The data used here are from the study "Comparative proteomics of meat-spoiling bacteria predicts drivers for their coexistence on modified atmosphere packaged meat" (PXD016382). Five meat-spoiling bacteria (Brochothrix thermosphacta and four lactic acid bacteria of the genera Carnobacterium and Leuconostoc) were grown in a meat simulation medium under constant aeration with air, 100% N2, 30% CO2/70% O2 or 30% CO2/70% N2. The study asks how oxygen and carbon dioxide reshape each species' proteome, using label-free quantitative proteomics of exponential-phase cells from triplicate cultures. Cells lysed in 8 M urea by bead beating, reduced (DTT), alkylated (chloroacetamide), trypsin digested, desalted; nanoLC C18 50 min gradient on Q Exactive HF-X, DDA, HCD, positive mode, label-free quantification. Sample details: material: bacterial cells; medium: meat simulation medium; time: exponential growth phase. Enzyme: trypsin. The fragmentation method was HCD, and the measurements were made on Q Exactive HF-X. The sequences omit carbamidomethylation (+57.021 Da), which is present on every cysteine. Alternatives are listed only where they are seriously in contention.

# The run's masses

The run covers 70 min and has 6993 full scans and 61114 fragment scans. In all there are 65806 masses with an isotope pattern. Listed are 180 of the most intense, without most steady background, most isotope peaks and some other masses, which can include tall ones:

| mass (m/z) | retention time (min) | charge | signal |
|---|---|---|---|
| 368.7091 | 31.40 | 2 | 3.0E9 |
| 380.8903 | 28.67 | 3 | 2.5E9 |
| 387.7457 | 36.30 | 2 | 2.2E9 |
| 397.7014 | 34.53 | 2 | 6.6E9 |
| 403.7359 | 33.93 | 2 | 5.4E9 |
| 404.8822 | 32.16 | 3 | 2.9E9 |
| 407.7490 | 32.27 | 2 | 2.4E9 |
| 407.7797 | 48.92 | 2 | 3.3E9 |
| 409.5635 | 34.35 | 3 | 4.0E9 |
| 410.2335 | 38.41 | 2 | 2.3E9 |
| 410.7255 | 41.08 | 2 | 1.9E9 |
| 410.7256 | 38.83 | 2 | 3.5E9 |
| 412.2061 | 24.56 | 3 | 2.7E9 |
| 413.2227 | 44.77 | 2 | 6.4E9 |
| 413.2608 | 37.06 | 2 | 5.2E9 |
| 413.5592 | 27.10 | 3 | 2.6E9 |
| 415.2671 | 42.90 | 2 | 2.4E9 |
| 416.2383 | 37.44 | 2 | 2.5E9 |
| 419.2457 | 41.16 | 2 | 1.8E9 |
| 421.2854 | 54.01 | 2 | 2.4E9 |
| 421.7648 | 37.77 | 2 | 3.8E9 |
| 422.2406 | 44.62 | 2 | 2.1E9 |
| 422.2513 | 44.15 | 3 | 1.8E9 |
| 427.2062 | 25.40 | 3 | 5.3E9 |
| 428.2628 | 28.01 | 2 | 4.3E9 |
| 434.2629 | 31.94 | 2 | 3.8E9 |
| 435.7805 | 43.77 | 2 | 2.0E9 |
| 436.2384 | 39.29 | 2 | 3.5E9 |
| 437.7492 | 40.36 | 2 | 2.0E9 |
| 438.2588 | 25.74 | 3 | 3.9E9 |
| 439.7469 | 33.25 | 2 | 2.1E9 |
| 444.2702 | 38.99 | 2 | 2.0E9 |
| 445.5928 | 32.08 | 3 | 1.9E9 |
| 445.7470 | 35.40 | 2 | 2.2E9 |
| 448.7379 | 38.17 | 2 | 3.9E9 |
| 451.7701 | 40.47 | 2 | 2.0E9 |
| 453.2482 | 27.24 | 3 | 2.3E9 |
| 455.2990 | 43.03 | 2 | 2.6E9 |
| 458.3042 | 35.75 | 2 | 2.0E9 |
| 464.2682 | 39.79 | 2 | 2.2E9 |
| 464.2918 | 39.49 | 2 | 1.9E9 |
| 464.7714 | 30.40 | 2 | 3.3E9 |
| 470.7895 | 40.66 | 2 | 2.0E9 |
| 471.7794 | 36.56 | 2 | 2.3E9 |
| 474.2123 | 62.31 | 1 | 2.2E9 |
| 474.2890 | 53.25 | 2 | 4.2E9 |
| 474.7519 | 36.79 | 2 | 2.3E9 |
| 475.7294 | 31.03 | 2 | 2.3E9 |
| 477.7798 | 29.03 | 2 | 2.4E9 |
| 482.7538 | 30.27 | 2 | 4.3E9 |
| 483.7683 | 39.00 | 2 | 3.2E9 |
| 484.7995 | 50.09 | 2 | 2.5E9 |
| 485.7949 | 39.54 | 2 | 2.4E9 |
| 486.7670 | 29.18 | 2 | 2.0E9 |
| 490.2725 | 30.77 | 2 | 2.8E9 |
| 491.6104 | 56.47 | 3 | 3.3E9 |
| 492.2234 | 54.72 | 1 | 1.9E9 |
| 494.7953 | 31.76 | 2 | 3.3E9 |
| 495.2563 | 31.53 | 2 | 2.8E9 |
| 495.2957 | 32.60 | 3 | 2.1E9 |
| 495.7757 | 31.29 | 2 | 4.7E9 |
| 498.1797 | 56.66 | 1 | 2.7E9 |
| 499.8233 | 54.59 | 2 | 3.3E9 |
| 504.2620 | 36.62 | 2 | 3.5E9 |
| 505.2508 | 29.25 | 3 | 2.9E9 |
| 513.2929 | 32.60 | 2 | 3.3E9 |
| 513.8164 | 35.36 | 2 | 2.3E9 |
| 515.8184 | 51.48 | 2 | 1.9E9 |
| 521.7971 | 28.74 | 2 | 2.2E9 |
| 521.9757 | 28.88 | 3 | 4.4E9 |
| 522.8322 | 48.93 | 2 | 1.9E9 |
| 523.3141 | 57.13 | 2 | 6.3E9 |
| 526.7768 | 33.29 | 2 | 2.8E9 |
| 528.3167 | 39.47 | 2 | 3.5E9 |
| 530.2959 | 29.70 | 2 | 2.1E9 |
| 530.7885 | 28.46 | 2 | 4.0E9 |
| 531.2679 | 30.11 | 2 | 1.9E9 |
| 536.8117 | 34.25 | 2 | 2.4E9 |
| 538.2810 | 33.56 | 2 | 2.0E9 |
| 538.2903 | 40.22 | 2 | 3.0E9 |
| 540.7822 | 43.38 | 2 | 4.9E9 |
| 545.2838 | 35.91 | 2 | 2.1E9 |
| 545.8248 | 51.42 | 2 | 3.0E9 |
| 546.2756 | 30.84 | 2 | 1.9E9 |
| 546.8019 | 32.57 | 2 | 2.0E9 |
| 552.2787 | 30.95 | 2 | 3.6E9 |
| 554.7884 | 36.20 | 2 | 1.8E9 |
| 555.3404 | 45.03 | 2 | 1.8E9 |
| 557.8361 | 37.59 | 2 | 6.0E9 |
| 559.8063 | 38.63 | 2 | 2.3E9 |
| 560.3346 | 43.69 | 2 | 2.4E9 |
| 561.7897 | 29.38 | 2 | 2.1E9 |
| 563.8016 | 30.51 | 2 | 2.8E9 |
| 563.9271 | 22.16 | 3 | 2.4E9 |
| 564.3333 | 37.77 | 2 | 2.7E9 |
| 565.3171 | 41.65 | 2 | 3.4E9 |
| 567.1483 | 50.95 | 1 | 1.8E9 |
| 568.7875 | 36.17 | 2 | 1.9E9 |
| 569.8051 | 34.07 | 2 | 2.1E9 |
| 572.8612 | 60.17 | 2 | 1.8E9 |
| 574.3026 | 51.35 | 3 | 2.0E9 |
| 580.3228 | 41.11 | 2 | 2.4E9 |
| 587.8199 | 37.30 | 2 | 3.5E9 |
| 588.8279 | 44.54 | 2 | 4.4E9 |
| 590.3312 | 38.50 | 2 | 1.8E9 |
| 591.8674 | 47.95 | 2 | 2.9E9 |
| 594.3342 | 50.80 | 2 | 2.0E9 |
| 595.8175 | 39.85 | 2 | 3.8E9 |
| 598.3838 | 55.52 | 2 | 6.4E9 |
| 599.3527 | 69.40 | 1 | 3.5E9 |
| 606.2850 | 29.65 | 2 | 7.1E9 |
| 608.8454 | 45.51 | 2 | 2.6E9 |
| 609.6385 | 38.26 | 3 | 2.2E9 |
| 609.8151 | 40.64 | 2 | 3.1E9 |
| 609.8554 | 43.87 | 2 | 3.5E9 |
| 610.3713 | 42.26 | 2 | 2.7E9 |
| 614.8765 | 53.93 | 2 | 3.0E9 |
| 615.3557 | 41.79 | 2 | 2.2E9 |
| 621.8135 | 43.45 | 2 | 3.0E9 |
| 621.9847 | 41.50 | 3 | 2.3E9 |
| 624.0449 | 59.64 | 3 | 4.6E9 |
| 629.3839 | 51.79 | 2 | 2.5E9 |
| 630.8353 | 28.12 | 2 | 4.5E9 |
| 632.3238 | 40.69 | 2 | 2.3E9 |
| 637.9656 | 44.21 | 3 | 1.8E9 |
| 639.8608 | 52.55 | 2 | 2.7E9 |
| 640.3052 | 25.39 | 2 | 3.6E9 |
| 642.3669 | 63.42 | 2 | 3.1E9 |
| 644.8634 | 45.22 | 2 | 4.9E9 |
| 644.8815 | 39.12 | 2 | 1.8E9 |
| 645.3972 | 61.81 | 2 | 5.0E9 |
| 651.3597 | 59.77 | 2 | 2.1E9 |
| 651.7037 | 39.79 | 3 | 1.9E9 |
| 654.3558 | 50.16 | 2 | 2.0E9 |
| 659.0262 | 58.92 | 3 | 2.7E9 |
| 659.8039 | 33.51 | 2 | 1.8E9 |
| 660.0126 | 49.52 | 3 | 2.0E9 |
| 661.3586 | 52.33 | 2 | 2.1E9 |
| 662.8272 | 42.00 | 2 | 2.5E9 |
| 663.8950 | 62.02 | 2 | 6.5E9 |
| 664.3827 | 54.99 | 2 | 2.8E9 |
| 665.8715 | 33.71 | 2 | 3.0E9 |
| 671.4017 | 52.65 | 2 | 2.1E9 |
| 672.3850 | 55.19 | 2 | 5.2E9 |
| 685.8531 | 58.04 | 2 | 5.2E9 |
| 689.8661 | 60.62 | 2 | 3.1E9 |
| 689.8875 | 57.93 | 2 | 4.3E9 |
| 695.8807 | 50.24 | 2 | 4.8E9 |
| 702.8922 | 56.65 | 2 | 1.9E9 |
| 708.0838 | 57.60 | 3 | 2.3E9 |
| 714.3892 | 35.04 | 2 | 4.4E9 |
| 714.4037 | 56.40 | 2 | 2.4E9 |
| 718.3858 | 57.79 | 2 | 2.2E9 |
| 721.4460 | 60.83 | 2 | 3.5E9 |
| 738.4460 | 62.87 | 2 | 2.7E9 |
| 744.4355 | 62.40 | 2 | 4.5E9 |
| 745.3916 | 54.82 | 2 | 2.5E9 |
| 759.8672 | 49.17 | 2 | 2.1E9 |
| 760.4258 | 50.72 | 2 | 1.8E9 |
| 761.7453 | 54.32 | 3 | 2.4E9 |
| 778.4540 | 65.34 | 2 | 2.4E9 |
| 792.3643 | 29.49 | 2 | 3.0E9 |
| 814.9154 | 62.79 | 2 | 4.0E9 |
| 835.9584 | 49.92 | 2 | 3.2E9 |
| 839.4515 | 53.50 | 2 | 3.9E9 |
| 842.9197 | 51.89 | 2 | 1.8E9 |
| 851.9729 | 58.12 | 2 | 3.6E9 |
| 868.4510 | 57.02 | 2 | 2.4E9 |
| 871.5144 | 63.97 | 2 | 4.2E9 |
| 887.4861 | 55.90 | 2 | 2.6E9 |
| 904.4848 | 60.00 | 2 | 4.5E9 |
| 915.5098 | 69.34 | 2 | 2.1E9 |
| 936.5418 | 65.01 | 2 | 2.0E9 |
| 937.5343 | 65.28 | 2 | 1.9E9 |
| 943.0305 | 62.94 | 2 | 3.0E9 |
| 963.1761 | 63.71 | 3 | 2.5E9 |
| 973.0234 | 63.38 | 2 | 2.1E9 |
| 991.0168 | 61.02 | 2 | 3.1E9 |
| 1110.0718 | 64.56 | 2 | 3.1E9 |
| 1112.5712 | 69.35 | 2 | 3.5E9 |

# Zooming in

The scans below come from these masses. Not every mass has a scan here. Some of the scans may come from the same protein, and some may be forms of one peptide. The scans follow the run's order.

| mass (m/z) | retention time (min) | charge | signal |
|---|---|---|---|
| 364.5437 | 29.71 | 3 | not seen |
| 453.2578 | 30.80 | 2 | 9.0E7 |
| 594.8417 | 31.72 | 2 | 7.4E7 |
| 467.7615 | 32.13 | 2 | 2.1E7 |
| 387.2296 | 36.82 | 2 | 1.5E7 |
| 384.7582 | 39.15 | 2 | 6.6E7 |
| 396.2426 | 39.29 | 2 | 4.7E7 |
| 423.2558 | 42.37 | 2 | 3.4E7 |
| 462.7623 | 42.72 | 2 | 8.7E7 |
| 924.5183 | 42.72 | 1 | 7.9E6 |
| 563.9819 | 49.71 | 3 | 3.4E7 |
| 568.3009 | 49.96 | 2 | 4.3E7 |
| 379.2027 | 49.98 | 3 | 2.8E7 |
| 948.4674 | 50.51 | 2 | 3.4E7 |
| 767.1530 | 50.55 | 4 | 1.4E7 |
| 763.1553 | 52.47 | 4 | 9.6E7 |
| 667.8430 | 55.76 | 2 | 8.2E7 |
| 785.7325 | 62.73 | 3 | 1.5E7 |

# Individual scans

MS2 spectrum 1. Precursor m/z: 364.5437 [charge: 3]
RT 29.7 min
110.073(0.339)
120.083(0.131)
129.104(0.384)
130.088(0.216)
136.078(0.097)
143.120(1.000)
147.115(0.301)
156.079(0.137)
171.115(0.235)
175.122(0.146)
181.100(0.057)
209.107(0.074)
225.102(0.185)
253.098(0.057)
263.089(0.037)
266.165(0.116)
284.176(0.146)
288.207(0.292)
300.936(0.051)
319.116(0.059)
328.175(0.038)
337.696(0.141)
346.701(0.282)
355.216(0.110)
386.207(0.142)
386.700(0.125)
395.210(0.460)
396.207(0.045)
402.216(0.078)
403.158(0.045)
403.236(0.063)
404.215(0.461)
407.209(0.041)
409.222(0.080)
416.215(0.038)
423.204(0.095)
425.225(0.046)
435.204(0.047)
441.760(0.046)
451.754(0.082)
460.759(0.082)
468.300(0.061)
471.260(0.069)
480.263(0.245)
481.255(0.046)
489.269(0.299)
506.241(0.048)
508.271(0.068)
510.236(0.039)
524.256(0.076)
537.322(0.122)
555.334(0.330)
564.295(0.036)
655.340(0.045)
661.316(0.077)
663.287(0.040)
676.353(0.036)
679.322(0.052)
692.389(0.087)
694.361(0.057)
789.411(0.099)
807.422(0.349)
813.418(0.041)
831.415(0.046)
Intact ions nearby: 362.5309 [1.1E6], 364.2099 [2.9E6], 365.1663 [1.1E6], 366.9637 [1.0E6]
Top hit: none found

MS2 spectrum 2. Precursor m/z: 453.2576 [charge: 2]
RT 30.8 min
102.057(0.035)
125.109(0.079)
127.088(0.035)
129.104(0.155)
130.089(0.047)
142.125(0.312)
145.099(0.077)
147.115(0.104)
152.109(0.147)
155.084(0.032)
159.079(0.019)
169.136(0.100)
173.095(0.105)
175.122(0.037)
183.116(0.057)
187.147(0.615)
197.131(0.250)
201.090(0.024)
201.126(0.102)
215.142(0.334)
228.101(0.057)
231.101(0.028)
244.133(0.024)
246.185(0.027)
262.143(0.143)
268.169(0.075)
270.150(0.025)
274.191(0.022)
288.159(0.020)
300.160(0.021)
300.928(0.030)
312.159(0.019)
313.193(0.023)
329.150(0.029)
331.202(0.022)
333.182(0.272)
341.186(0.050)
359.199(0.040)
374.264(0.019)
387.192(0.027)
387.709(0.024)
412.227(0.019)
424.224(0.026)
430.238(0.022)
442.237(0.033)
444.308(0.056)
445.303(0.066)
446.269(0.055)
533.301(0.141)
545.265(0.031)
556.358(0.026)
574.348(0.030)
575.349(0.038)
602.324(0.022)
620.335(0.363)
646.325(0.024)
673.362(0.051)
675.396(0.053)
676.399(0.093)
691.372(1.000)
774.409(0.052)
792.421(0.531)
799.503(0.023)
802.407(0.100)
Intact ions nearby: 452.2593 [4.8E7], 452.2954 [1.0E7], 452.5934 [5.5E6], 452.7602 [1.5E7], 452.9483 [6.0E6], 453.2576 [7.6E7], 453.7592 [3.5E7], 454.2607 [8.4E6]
Top hit: LTASSIADK - 0.99
Protein: Global transcriptional regulator CodY (codY, A0A2R8A0Y0)
Assignments:
m/z 147.115: y1
m/z 262.143: y2
m/z 333.182: y3
m/z 446.269: y4
m/z 533.301: y5
m/z 620.335: y6
m/z 691.372: y7
m/z 792.421: y8
m/z 215.142: b2
m/z 129.104: y1-H2O
m/z 130.089: y1-NH3
m/z 244.133: y2-H2O
m/z 602.324: y6-H2O
m/z 673.362: y7-H2O
m/z 774.409: y8-H2O
m/z 387.709: y8-H2O^2
m/z 197.131: b2-H2O
m/z 268.169: b3-H2O
m/z 442.237: b5-H2O
m/z 187.147: a2
m/z 145.099: TA-CO internal
m/z 155.084: TA-H2O internal
m/z 159.079: AS internal
m/z 173.095: TA internal
m/z 183.116: SI-H2O internal
m/z 201.126: SI internal
m/z 270.150: SSI-H2O internal
m/z 288.159: SSI internal
m/z 300.160: IAD internal
m/z 359.199: ASSI internal
m/z 387.192: SIAD internal

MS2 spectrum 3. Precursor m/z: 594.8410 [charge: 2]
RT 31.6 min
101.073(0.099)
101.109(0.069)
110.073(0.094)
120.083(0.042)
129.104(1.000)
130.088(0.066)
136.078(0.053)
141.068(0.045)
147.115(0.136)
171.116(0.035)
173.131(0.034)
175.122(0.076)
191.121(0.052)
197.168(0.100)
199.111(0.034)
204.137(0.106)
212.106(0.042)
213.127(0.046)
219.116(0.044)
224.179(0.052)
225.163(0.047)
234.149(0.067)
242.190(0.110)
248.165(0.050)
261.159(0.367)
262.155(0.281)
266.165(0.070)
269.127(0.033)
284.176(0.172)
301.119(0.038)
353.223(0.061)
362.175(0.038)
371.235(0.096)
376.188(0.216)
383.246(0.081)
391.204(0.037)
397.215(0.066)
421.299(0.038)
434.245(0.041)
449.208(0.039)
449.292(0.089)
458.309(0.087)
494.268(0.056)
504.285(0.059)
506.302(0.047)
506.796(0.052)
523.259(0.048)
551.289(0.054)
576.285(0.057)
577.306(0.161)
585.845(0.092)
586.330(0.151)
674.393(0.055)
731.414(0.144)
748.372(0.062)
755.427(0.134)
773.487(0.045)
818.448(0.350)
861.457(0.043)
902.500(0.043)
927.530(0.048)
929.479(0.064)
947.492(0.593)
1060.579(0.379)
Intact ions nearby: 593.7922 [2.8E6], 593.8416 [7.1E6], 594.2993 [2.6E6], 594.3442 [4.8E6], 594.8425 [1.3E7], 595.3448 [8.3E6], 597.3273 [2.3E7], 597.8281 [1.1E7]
Top hit: KLESGGIIESR - 0.98
Protein: Global transcriptional regulator CodY (codY, A0A2R8A0Y0)
Assignments:
m/z 175.122: y1
m/z 262.155: y2
m/z 504.285: y4
m/z 674.393: y6
m/z 731.414: y7
m/z 818.448: y8
m/z 947.492: y9
m/z 1060.579: y10
m/z 242.190: b2
m/z 371.235: b3
m/z 927.530: b9
m/z 929.479: y9-H2O
m/z 224.179: b2-H2O
m/z 225.163: b2-NH3
m/z 353.223: b3-H2O
m/z 101.109: a1
m/z 586.330: parent-NH3^2

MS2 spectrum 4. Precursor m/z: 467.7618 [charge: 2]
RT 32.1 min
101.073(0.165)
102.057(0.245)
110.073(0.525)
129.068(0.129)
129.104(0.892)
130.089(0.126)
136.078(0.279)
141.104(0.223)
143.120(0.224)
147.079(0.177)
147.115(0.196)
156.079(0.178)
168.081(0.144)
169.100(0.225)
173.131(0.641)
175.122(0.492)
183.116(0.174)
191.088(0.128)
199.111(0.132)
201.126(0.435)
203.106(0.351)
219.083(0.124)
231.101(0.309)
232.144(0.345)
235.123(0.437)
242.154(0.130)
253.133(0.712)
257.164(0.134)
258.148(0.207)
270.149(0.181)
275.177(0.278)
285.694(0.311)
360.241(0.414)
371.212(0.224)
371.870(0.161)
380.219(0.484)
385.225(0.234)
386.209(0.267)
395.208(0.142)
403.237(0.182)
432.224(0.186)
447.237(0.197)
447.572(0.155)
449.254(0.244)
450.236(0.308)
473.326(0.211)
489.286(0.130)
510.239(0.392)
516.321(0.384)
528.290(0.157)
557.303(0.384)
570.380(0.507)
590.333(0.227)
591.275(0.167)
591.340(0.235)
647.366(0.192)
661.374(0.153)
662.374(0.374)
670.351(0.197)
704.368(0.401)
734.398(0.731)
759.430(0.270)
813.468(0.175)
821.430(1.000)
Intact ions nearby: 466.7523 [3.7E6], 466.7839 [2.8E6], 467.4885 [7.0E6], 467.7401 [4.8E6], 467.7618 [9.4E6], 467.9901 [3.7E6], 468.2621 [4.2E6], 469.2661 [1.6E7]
Top hit: ISSMLQQK - 0.99
Protein: Global transcriptional regulator CodY (codY, A0A2R8A0Y0)
Assignments:
m/z 147.115: y1
m/z 275.177: y2
m/z 403.237: y3
m/z 516.321: y4
m/z 647.366: y5
m/z 734.398: y6
m/z 821.430: y7
m/z 201.126: b2
m/z 129.104: y1-H2O
m/z 130.089: y1-NH3
m/z 257.164: y2-H2O
m/z 258.148: y2-NH3
m/z 385.225: y3-H2O
m/z 386.209: y3-NH3
m/z 183.116: b2-H2O
m/z 270.149: b3-H2O
m/z 173.131: a2
m/z 101.073: imm. Q
Apparently also in the isolation window: QGINDPEHYNEPLKGR [z=4] - y1 175.122, y2 232.144, y3 360.241, y4 473.326, y5 570.380, y7 813.468

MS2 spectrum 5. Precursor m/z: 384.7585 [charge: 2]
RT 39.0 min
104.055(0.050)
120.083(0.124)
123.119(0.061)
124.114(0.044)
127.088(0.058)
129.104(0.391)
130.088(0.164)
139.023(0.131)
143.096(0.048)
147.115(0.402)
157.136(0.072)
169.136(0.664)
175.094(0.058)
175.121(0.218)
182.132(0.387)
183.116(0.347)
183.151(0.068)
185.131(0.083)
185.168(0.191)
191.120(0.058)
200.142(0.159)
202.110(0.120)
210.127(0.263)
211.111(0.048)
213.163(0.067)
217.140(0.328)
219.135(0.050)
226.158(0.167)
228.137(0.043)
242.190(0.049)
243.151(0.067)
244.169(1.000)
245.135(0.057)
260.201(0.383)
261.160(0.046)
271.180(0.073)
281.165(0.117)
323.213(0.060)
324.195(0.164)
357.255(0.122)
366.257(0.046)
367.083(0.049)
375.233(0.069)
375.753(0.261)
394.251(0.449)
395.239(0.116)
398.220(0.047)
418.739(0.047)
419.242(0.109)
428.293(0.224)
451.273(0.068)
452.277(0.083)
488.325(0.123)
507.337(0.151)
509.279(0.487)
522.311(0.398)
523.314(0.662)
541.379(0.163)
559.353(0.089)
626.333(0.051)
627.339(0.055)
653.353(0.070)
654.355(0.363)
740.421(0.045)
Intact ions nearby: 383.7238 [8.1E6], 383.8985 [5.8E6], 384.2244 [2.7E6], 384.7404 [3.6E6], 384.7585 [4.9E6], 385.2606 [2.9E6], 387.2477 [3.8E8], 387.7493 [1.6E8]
Top hit: QVIAIPK - 0.98
Protein: Aldo/keto reductase (MX635_10690, A0AAW8RD79)
Assignments:
m/z 147.115: y1
m/z 244.169: y2
m/z 357.255: y3
m/z 428.293: y4
m/z 541.379: y5
m/z 228.137: b2
m/z 129.104: y1-H2O
m/z 130.088: y1-NH3
m/z 226.158: y2-H2O
m/z 210.127: b2-H2O
m/z 211.111: b2-NH3
m/z 323.213: b3-H2O
m/z 324.195: b3-NH3
m/z 394.251: b4-H2O
m/z 395.239: b4-NH3
m/z 507.337: b5-H2O
m/z 200.142: a2
m/z 375.753: parent-H2O^2

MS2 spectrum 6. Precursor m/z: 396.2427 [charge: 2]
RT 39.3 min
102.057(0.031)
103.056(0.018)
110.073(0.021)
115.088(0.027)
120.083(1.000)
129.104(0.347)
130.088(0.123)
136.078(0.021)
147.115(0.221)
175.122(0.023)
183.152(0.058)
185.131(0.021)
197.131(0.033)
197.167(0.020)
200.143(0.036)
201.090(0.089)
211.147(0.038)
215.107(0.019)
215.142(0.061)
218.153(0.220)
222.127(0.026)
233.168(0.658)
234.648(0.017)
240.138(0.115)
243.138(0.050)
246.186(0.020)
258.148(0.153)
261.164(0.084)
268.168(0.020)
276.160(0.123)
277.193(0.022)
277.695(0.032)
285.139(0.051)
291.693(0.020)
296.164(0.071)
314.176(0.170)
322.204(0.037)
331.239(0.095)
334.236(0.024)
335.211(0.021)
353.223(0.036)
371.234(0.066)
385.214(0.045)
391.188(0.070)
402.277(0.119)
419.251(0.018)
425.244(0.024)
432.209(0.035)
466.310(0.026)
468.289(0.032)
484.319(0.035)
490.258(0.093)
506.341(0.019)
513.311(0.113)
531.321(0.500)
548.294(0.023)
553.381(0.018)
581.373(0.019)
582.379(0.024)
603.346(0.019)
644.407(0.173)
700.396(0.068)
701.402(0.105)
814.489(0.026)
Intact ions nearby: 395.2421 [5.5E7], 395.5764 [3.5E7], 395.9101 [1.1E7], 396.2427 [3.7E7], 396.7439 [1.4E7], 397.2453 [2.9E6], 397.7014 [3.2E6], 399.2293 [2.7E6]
Top hit: FIEALAK - 0.99
Protein: Global transcriptional regulator CodY (codY, A0A2R8A0Y0)
Assignments:
m/z 147.115: y1
m/z 218.153: y2
m/z 331.239: y3
m/z 402.277: y4
m/z 531.321: y5
m/z 644.407: y6
m/z 261.164: b2
m/z 129.104: y1-H2O
m/z 130.088: y1-NH3
m/z 200.143: y2-H2O
m/z 513.311: y5-H2O
m/z 233.168: a2
m/z 185.131: AL internal
m/z 201.090: EA internal
m/z 296.164: IEA-H2O internal
m/z 314.176: IEA internal
m/z 385.214: EALA internal
m/z 102.057: imm. E
m/z 120.083: imm. F
Apparently also in the isolation window: IEKLPIVDEK [z=3] - b2 243.138, y2 276.160, b3 371.234, y3 391.188, b4 484.319, y4 490.258, b5 581.373, y5 603.346, y6 700.396

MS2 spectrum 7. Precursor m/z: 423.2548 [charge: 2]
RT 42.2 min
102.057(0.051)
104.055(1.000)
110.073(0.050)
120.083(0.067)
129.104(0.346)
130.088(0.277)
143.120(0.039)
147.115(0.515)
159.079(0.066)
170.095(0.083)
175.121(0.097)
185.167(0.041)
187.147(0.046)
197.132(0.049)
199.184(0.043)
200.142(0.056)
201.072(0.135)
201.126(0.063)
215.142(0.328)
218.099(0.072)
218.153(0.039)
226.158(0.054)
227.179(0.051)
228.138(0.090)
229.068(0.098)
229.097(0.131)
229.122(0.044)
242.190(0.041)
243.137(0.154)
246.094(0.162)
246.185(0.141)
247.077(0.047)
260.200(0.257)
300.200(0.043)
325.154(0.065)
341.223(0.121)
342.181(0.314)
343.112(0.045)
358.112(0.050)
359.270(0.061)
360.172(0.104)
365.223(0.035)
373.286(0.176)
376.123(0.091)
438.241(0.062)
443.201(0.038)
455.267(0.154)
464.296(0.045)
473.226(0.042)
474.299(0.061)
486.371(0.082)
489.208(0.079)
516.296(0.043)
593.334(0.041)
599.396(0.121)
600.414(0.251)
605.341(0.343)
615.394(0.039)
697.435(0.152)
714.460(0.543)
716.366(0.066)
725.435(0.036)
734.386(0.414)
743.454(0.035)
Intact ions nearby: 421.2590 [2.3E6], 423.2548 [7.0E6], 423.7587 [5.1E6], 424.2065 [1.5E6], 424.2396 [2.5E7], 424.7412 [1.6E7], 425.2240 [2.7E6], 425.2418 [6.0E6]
Top hit: MNNLLLK - 0.99
Protein: Global transcriptional regulator CodY (codY, A0A2R8A0Y0)
Assignments:
m/z 147.115: y1
m/z 260.200: y2
m/z 373.286: y3
m/z 486.371: y4
m/z 600.414: y5
m/z 714.460: y6
m/z 246.094: b2
m/z 473.226: b4
m/z 129.104: y1-H2O
m/z 130.088: y1-NH3
m/z 242.190: y2-H2O
m/z 697.435: y6-NH3
m/z 229.068: b2-NH3
m/z 343.112: b3-NH3
m/z 218.099: a2
m/z 199.184: LL-CO internal
m/z 200.142: NL-CO internal
m/z 227.179: LL internal
m/z 228.138: NL internal
m/z 229.097: NN internal
m/z 341.223: NLL internal
m/z 342.181: NNL internal
m/z 455.267: NNLL internal
m/z 104.055: imm. M
Apparently also in the isolation window: IEMDIVK [z=2] - b2 243.137, y2 246.185, y3 359.270, y4 474.299, b4 489.208, y5 605.341, y6 734.386

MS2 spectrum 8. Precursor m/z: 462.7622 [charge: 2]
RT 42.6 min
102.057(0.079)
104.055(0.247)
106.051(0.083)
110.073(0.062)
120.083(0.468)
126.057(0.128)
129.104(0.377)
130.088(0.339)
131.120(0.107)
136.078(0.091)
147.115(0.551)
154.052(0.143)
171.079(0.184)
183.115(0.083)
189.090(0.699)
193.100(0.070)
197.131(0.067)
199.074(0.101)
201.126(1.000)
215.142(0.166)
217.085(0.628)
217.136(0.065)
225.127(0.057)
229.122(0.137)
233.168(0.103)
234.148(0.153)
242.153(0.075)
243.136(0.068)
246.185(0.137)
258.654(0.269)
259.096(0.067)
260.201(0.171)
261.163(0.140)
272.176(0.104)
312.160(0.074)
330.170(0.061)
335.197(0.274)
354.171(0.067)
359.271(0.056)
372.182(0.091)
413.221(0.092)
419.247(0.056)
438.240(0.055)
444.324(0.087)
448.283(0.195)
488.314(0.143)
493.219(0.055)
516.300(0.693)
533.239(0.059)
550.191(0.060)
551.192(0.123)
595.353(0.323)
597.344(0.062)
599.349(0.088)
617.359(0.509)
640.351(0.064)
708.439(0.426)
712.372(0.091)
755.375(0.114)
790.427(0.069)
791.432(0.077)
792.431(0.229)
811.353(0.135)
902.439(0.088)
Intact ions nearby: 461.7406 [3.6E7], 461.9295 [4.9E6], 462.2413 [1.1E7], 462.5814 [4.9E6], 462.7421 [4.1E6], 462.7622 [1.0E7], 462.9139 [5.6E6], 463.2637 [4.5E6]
Top hit: SELFLTSK - 0.99
Protein: Aldo/keto reductase (MX635_10690, A0AAW8RD79)
Assignments:
m/z 147.115: y1
m/z 234.148: y2
m/z 335.197: y3
m/z 448.283: y4
m/z 595.353: y5
m/z 708.439: y6
m/z 419.247: y7^2
m/z 217.085: b2
m/z 330.170: b3
m/z 129.104: y1-H2O
m/z 130.088: y1-NH3
m/z 199.074: b2-H2O
m/z 312.160: b3-H2O
m/z 189.090: a2
m/z 102.057: imm. E
m/z 120.083: imm. F

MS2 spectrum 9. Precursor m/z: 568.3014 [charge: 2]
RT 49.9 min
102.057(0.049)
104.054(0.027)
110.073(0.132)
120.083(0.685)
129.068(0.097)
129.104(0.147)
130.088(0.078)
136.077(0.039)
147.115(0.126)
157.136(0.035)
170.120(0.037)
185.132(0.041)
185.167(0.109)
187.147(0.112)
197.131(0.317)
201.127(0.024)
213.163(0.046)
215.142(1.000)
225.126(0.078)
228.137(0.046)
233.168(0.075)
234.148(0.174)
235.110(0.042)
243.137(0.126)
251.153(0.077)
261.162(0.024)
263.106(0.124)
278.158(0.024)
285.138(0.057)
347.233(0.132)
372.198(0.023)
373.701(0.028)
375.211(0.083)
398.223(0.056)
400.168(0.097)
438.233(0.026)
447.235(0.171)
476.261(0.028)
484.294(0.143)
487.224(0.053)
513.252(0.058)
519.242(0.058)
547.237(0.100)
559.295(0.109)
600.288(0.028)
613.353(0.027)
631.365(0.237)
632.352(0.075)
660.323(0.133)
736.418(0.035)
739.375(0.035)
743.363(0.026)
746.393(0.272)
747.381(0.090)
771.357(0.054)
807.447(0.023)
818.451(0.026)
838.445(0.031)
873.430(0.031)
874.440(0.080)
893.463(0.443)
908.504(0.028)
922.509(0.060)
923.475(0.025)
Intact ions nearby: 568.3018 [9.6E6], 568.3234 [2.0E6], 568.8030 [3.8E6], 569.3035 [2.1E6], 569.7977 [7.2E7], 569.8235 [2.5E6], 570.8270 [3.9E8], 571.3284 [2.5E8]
Top hit: EIFDFHLSK - 0.99
Protein: Aldo/keto reductase (MX635_10690, A0AAW8RD79)
Assignments:
m/z 147.115: y1
m/z 234.148: y2
m/z 347.233: y3
m/z 484.294: y4
m/z 631.365: y5
m/z 746.393: y6
m/z 373.701: y6^2
m/z 893.463: y7
m/z 447.235: y7^2
m/z 243.137: b2
m/z 129.104: y1-H2O
m/z 130.088: y1-NH3
m/z 613.353: y5-H2O
m/z 438.233: y7-H2O^2
m/z 225.126: b2-H2O
m/z 372.198: b3-H2O
m/z 487.224: b4-H2O
m/z 771.357: b6-H2O
m/z 102.057: a1
m/z 215.142: a2
m/z 559.295: parent-H2O^2
m/z 201.127: LS internal
m/z 233.168: IF-CO internal
m/z 235.110: FD-CO internal
m/z 251.153: HL internal
m/z 261.162: IF internal
m/z 263.106: FD internal
m/z 285.138: FH internal
m/z 398.223: FHL internal
m/z 400.168: DFH internal
m/z 513.252: DFHL internal
m/z 547.237: FDFH internal
m/z 110.073: imm. H
m/z 120.083: imm. F

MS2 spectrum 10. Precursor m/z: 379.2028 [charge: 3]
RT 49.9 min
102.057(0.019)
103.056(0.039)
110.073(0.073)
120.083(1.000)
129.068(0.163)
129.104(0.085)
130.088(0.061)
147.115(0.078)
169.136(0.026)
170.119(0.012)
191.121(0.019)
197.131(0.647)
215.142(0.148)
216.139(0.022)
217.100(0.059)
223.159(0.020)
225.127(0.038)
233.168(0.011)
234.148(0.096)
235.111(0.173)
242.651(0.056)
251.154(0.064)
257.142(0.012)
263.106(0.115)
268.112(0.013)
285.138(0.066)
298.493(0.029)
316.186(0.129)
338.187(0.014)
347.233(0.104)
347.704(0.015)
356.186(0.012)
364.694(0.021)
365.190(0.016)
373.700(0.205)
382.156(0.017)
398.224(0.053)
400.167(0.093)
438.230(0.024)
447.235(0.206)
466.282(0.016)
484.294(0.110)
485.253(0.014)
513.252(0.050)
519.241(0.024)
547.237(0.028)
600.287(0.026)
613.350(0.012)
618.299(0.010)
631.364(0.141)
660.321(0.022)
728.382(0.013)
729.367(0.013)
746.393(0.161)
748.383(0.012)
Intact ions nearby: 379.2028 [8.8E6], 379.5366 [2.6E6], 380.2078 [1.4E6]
Same neutral mass as scan 9, at another charge and at about the same time. Shared peaks include that scan's y1, y2, y3, y4, y5, y6, y6^2 and y7^2.
Top hit: EIFDFHLSK - 0.99
Protein: Aldo/keto reductase (MX635_10690, A0AAW8RD79)
Assignments:
m/z 147.115: y1
m/z 234.148: y2
m/z 347.233: y3
m/z 484.294: y4
m/z 242.651: y4^2
m/z 631.364: y5
m/z 316.186: y5^2
m/z 746.393: y6
m/z 373.700: y6^2
m/z 447.235: y7^2
m/z 298.493: y7^3
m/z 129.104: y1-H2O
m/z 130.088: y1-NH3
m/z 216.139: y2-H2O
m/z 466.282: y4-H2O
m/z 613.350: y5-H2O
m/z 728.382: y6-H2O
m/z 729.367: y6-NH3
m/z 364.694: y6-H2O^2
m/z 365.190: y6-NH3^2
m/z 438.230: y7-H2O^2
m/z 225.127: b2-H2O
m/z 102.057: a1
m/z 215.142: a2
m/z 223.159: HL-CO internal
m/z 235.111: FD-CO internal
m/z 251.154: HL internal
m/z 257.142: FH-CO internal
m/z 263.106: FD internal
m/z 285.138: FH internal
m/z 338.187: HLS internal
m/z 398.224: FHL internal
m/z 400.167: DFH internal
m/z 513.252: DFHL internal
m/z 547.237: FDFH internal
m/z 110.073: imm. H
m/z 120.083: imm. F

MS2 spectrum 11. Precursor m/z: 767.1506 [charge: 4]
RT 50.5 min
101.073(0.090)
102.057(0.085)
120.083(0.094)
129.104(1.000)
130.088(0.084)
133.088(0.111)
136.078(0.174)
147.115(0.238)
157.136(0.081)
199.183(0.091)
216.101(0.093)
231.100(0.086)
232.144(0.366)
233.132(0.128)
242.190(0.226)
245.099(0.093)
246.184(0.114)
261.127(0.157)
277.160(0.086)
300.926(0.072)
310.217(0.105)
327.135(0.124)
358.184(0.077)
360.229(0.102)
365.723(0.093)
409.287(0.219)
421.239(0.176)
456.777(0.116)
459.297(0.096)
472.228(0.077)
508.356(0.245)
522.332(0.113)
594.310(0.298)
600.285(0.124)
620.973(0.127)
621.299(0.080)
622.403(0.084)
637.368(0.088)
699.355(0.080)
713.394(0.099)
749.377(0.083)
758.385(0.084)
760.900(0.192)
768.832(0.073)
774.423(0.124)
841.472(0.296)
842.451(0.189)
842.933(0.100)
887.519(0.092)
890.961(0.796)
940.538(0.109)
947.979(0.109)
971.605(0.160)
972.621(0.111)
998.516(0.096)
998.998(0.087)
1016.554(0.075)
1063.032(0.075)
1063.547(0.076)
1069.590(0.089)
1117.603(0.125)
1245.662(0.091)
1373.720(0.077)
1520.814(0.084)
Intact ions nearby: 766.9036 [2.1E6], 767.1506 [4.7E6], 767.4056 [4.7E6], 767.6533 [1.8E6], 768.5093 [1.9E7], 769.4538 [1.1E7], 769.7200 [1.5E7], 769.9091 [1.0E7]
Top hit: IKPM[Oxidation]INQVETNPYFQQTELHDYLVK picked at isotope +1 - 0.95
Protein: Aldo/keto reductase (MX635_10690, A0AAW8RD79)
Assignments:
m/z 147.115: y1
m/z 246.184: y2
m/z 522.332: y4
m/z 637.368: y5
m/z 774.423: y6
m/z 887.519: y7
m/z 1016.554: y8
m/z 1117.603: y9
m/z 1245.662: y10
m/z 1373.720: y11
m/z 760.900: y12^2
m/z 890.961: y14^2
m/z 594.310: y14^3
m/z 947.979: y15^2
m/z 998.516: y16^2
m/z 1063.032: y17^2
m/z 242.190: b2
m/z 841.472: b7
m/z 421.239: b7^2
m/z 940.538: b8
m/z 1069.590: b9
m/z 129.104: y1-H2O
m/z 130.088: y1-NH3
m/z 216.101: TN internal
m/z 231.100: ET internal
m/z 233.132: PY-CO internal
m/z 245.099: PM[Oxidation] internal
m/z 261.127: PY internal
m/z 277.160: YL internal
m/z 358.184: PM[Oxidation]I internal
m/z 472.228: PM[Oxidation]IN internal
m/z 600.285: PM[Oxidation]INQ internal
m/z 699.355: PM[Oxidation]INQV internal
m/z 101.073: imm. Q
m/z 102.057: imm. E
m/z 120.083: imm. F
m/z 136.078: imm. Y

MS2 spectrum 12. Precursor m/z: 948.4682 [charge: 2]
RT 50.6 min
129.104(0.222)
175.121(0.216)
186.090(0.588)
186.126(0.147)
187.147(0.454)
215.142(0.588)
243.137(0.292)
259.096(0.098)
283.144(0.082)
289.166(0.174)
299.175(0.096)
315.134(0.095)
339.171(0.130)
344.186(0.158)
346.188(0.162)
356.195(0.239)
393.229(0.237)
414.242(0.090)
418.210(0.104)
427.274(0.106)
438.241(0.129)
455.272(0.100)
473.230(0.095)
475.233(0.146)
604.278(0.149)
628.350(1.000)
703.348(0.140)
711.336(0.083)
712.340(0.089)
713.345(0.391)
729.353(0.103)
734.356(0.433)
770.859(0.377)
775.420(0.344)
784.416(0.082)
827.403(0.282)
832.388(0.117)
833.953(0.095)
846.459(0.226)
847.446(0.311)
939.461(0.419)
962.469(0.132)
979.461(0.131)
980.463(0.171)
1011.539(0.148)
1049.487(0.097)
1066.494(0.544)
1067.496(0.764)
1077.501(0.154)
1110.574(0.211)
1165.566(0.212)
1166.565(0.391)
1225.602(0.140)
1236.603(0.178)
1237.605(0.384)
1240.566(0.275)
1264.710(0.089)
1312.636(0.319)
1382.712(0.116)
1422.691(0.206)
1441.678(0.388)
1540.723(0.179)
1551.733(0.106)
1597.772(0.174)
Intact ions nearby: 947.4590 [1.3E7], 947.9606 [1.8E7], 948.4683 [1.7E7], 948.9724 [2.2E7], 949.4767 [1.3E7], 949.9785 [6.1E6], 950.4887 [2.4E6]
Top hit: ANIGVESDYTAFPIENR - 0.90
Protein: Global transcriptional regulator CodY (codY, A0A2R8A0Y0)
Assignments:
m/z 175.121: y1
m/z 289.166: y2
m/z 418.210: y3
m/z 628.350: y5
m/z 775.420: y6
m/z 846.459: y7
m/z 1110.574: y9
m/z 1225.602: y10
m/z 1312.636: y11
m/z 1441.678: y12
m/z 1597.772: y14
m/z 186.090: b2
m/z 299.175: b3
m/z 356.195: b4
m/z 455.272: b5
m/z 712.340: y12-H2O^2
m/z 339.171: b4-NH3
m/z 438.241: b5-NH3
m/z 427.274: a5
m/z 939.461: parent-H2O^2
Apparently also in the isolation window: TLEEGQAVSFEVEEGNR [z=2] - b2 215.142, b3 344.186, y3 346.188, b4 473.230, y4 475.233, y5 604.278, y6 703.348, b7 729.353, y7 832.388, y8 979.461, y9 1066.494, y10 1165.566, y11 1236.603

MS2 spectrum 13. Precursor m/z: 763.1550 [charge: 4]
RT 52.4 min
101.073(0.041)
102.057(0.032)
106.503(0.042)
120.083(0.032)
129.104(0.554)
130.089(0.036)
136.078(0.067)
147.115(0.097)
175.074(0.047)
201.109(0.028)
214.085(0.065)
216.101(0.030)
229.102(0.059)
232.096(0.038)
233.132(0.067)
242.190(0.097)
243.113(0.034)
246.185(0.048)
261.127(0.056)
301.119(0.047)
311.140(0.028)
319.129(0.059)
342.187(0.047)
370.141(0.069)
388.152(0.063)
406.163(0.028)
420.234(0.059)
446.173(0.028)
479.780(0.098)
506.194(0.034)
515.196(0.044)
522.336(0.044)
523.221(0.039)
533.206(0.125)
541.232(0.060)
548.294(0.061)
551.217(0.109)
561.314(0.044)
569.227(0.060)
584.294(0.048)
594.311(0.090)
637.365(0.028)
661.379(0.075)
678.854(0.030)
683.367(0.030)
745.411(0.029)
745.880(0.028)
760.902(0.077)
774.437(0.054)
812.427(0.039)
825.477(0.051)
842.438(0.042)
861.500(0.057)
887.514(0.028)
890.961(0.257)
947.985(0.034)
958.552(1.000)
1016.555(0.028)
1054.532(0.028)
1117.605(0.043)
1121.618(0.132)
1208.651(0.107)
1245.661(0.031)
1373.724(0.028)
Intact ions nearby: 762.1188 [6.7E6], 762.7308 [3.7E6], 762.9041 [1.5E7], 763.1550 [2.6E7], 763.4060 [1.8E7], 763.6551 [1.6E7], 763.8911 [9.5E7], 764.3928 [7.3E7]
Top hit: IKPMINQVETNPYFQQTELHDYLVK picked at isotope +1 - 0.99
Protein: Aldo/keto reductase (MX635_10690, A0AAW8RD79)
Assignments:
m/z 147.115: y1
m/z 246.185: y2
m/z 522.336: y4
m/z 637.365: y5
m/z 887.514: y7
m/z 1016.555: y8
m/z 1117.605: y9
m/z 1245.661: y10
m/z 1373.724: y11
m/z 760.902: y12^2
m/z 842.438: y13^2
m/z 890.961: y14^2
m/z 594.311: y14^3
m/z 947.985: y15^2
m/z 242.190: b2
m/z 825.477: b7
m/z 683.367: b12^2
m/z 129.104: y1-H2O
m/z 130.089: y1-NH3
m/z 678.854: y11-NH3^2
m/z 342.187: PMI internal
m/z 584.294: PMINQ internal
m/z 101.073: imm. Q
m/z 102.057: imm. E
m/z 120.083: imm. F
m/z 136.078: imm. Y

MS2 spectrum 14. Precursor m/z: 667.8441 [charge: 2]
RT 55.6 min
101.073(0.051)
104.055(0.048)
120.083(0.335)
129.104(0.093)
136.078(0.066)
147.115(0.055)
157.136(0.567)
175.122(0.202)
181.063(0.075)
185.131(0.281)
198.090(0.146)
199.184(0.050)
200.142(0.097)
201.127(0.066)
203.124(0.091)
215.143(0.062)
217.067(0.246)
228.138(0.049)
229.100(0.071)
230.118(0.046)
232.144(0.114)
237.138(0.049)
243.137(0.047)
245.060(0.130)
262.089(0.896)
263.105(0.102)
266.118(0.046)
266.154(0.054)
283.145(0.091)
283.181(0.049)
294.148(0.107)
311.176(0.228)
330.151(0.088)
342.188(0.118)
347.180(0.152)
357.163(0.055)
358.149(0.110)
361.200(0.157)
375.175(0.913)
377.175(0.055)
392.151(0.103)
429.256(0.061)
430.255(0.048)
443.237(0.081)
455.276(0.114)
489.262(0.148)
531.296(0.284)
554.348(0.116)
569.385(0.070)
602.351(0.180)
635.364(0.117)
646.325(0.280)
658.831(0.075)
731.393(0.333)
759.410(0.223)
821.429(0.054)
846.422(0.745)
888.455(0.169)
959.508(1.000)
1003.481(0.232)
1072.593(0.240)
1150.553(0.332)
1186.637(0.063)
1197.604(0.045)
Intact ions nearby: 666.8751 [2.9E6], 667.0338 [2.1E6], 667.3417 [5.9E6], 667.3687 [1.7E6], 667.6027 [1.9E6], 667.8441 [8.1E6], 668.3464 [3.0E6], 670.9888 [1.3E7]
Top hit: AIFDELDGLEGR - 0.99
Protein: Global transcriptional regulator CodY (codY, A0A2R8A0Y0)
Assignments:
m/z 175.122: y1
m/z 232.144: y2
m/z 531.296: y5
m/z 646.325: y6
m/z 759.410: y7
m/z 888.455: y8
m/z 1003.481: y9
m/z 1150.553: y10
m/z 185.131: b2
m/z 157.136: a2
m/z 658.831: parent-H2O^2
m/z 392.151: FDE internal
m/z 120.083: imm. F
Apparently also in the isolation window: M[Oxidation]NIIDELQWR [z=2] - b2 262.089, b3 375.175, y3 489.262, y4 602.351, y5 731.393, y6 846.422, y7 959.508, y8 1072.593, y9 1186.637

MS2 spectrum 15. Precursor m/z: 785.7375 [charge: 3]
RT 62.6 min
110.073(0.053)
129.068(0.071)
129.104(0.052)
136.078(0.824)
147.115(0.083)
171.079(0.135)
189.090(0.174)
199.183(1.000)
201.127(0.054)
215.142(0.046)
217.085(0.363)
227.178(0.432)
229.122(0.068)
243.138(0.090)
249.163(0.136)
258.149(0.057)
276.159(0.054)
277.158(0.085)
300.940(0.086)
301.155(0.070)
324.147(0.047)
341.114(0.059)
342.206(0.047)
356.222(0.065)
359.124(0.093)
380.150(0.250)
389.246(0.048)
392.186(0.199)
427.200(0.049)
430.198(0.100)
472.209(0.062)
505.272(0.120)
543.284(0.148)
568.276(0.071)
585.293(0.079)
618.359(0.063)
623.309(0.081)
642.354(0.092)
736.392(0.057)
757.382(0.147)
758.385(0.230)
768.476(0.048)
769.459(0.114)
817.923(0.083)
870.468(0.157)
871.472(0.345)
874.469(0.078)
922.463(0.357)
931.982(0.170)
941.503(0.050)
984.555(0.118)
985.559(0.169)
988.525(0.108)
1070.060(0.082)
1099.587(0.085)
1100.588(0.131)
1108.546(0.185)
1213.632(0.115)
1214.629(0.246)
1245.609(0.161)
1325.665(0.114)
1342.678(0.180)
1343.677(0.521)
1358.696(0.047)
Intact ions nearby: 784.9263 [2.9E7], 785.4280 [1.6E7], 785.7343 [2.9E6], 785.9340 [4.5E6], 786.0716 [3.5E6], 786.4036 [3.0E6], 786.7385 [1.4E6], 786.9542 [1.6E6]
Top hit: TDYLDLYLIHWPSEGYLEK - 0.99
Protein: Aldo/keto reductase (MX635_10690, A0AAW8RD79)
Assignments:
m/z 147.115: y1
m/z 276.159: y2
m/z 389.246: y3
m/z 922.463: y8
m/z 1108.546: y9
m/z 1245.609: y10
m/z 623.309: y10^2
m/z 1358.696: y11
m/z 736.392: y12^2
m/z 817.923: y13^2
m/z 874.469: y14^2
m/z 931.982: y15^2
m/z 988.525: y16^2
m/z 1070.060: y17^2
m/z 217.085: b2
m/z 380.150: b3
m/z 129.104: y1-H2O
m/z 258.149: y2-H2O
m/z 189.090: a2
m/z 342.206: LDL internal
m/z 392.186: DYL internal
m/z 505.272: YLDL internal
m/z 110.073: imm. H
m/z 136.078: imm. Y

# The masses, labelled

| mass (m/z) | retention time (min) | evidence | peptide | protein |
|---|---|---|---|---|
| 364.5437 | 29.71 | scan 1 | unknown | - |
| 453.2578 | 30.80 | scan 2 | LTASSIADK | codY |
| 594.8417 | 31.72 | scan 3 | KLESGGIIESR | codY |
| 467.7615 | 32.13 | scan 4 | ISSMLQQK | codY |
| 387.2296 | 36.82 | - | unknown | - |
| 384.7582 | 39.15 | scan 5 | QVIAIPK | Aldo/keto reductase (A0AAW8RD79) |
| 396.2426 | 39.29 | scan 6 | FIEALAK | codY |
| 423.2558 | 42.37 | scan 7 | MNNLLLK | codY |
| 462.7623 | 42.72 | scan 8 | SELFLTSK | Aldo/keto reductase (A0AAW8RD79) |
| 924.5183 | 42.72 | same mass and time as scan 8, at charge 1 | SELFLTSK | Aldo/keto reductase (A0AAW8RD79) |
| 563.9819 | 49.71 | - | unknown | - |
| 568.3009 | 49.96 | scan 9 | EIFDFHLSK | Aldo/keto reductase (A0AAW8RD79) |
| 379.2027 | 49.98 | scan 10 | EIFDFHLSK | Aldo/keto reductase (A0AAW8RD79) |
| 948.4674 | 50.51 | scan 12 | ANIGVESDYTAFPIENR | codY |
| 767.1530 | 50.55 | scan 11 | IKPM[Oxidation]INQVETNPYFQQTELHDYLVK picked at isotope +1 | Aldo/keto reductase (A0AAW8RD79) |
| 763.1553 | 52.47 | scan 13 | IKPMINQVETNPYFQQTELHDYLVK picked at isotope +1 | Aldo/keto reductase (A0AAW8RD79) |
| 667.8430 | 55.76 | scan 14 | AIFDELDGLEGR | codY |
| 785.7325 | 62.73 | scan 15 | TDYLDLYLIHWPSEGYLEK | Aldo/keto reductase (A0AAW8RD79) |

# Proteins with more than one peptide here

- Scans 2, 3, 4, 6, 7, 12 and 14: 7 peptides of Global transcriptional regulator CodY (codY, A0A2R8A0Y0). These scans cover residues 1-7, 11-18, 93-109, 195-215, 229-239 and 255-261 of its 265 residues.
- Scans 5, 8, 9, 10, 11, 13 and 15: 5 peptides of Aldo/keto reductase (MX635_10690, A0AAW8RD79). These scans cover residues 71-78, 102-120, 155-179, 226-232 and 244-252 of its 287 residues.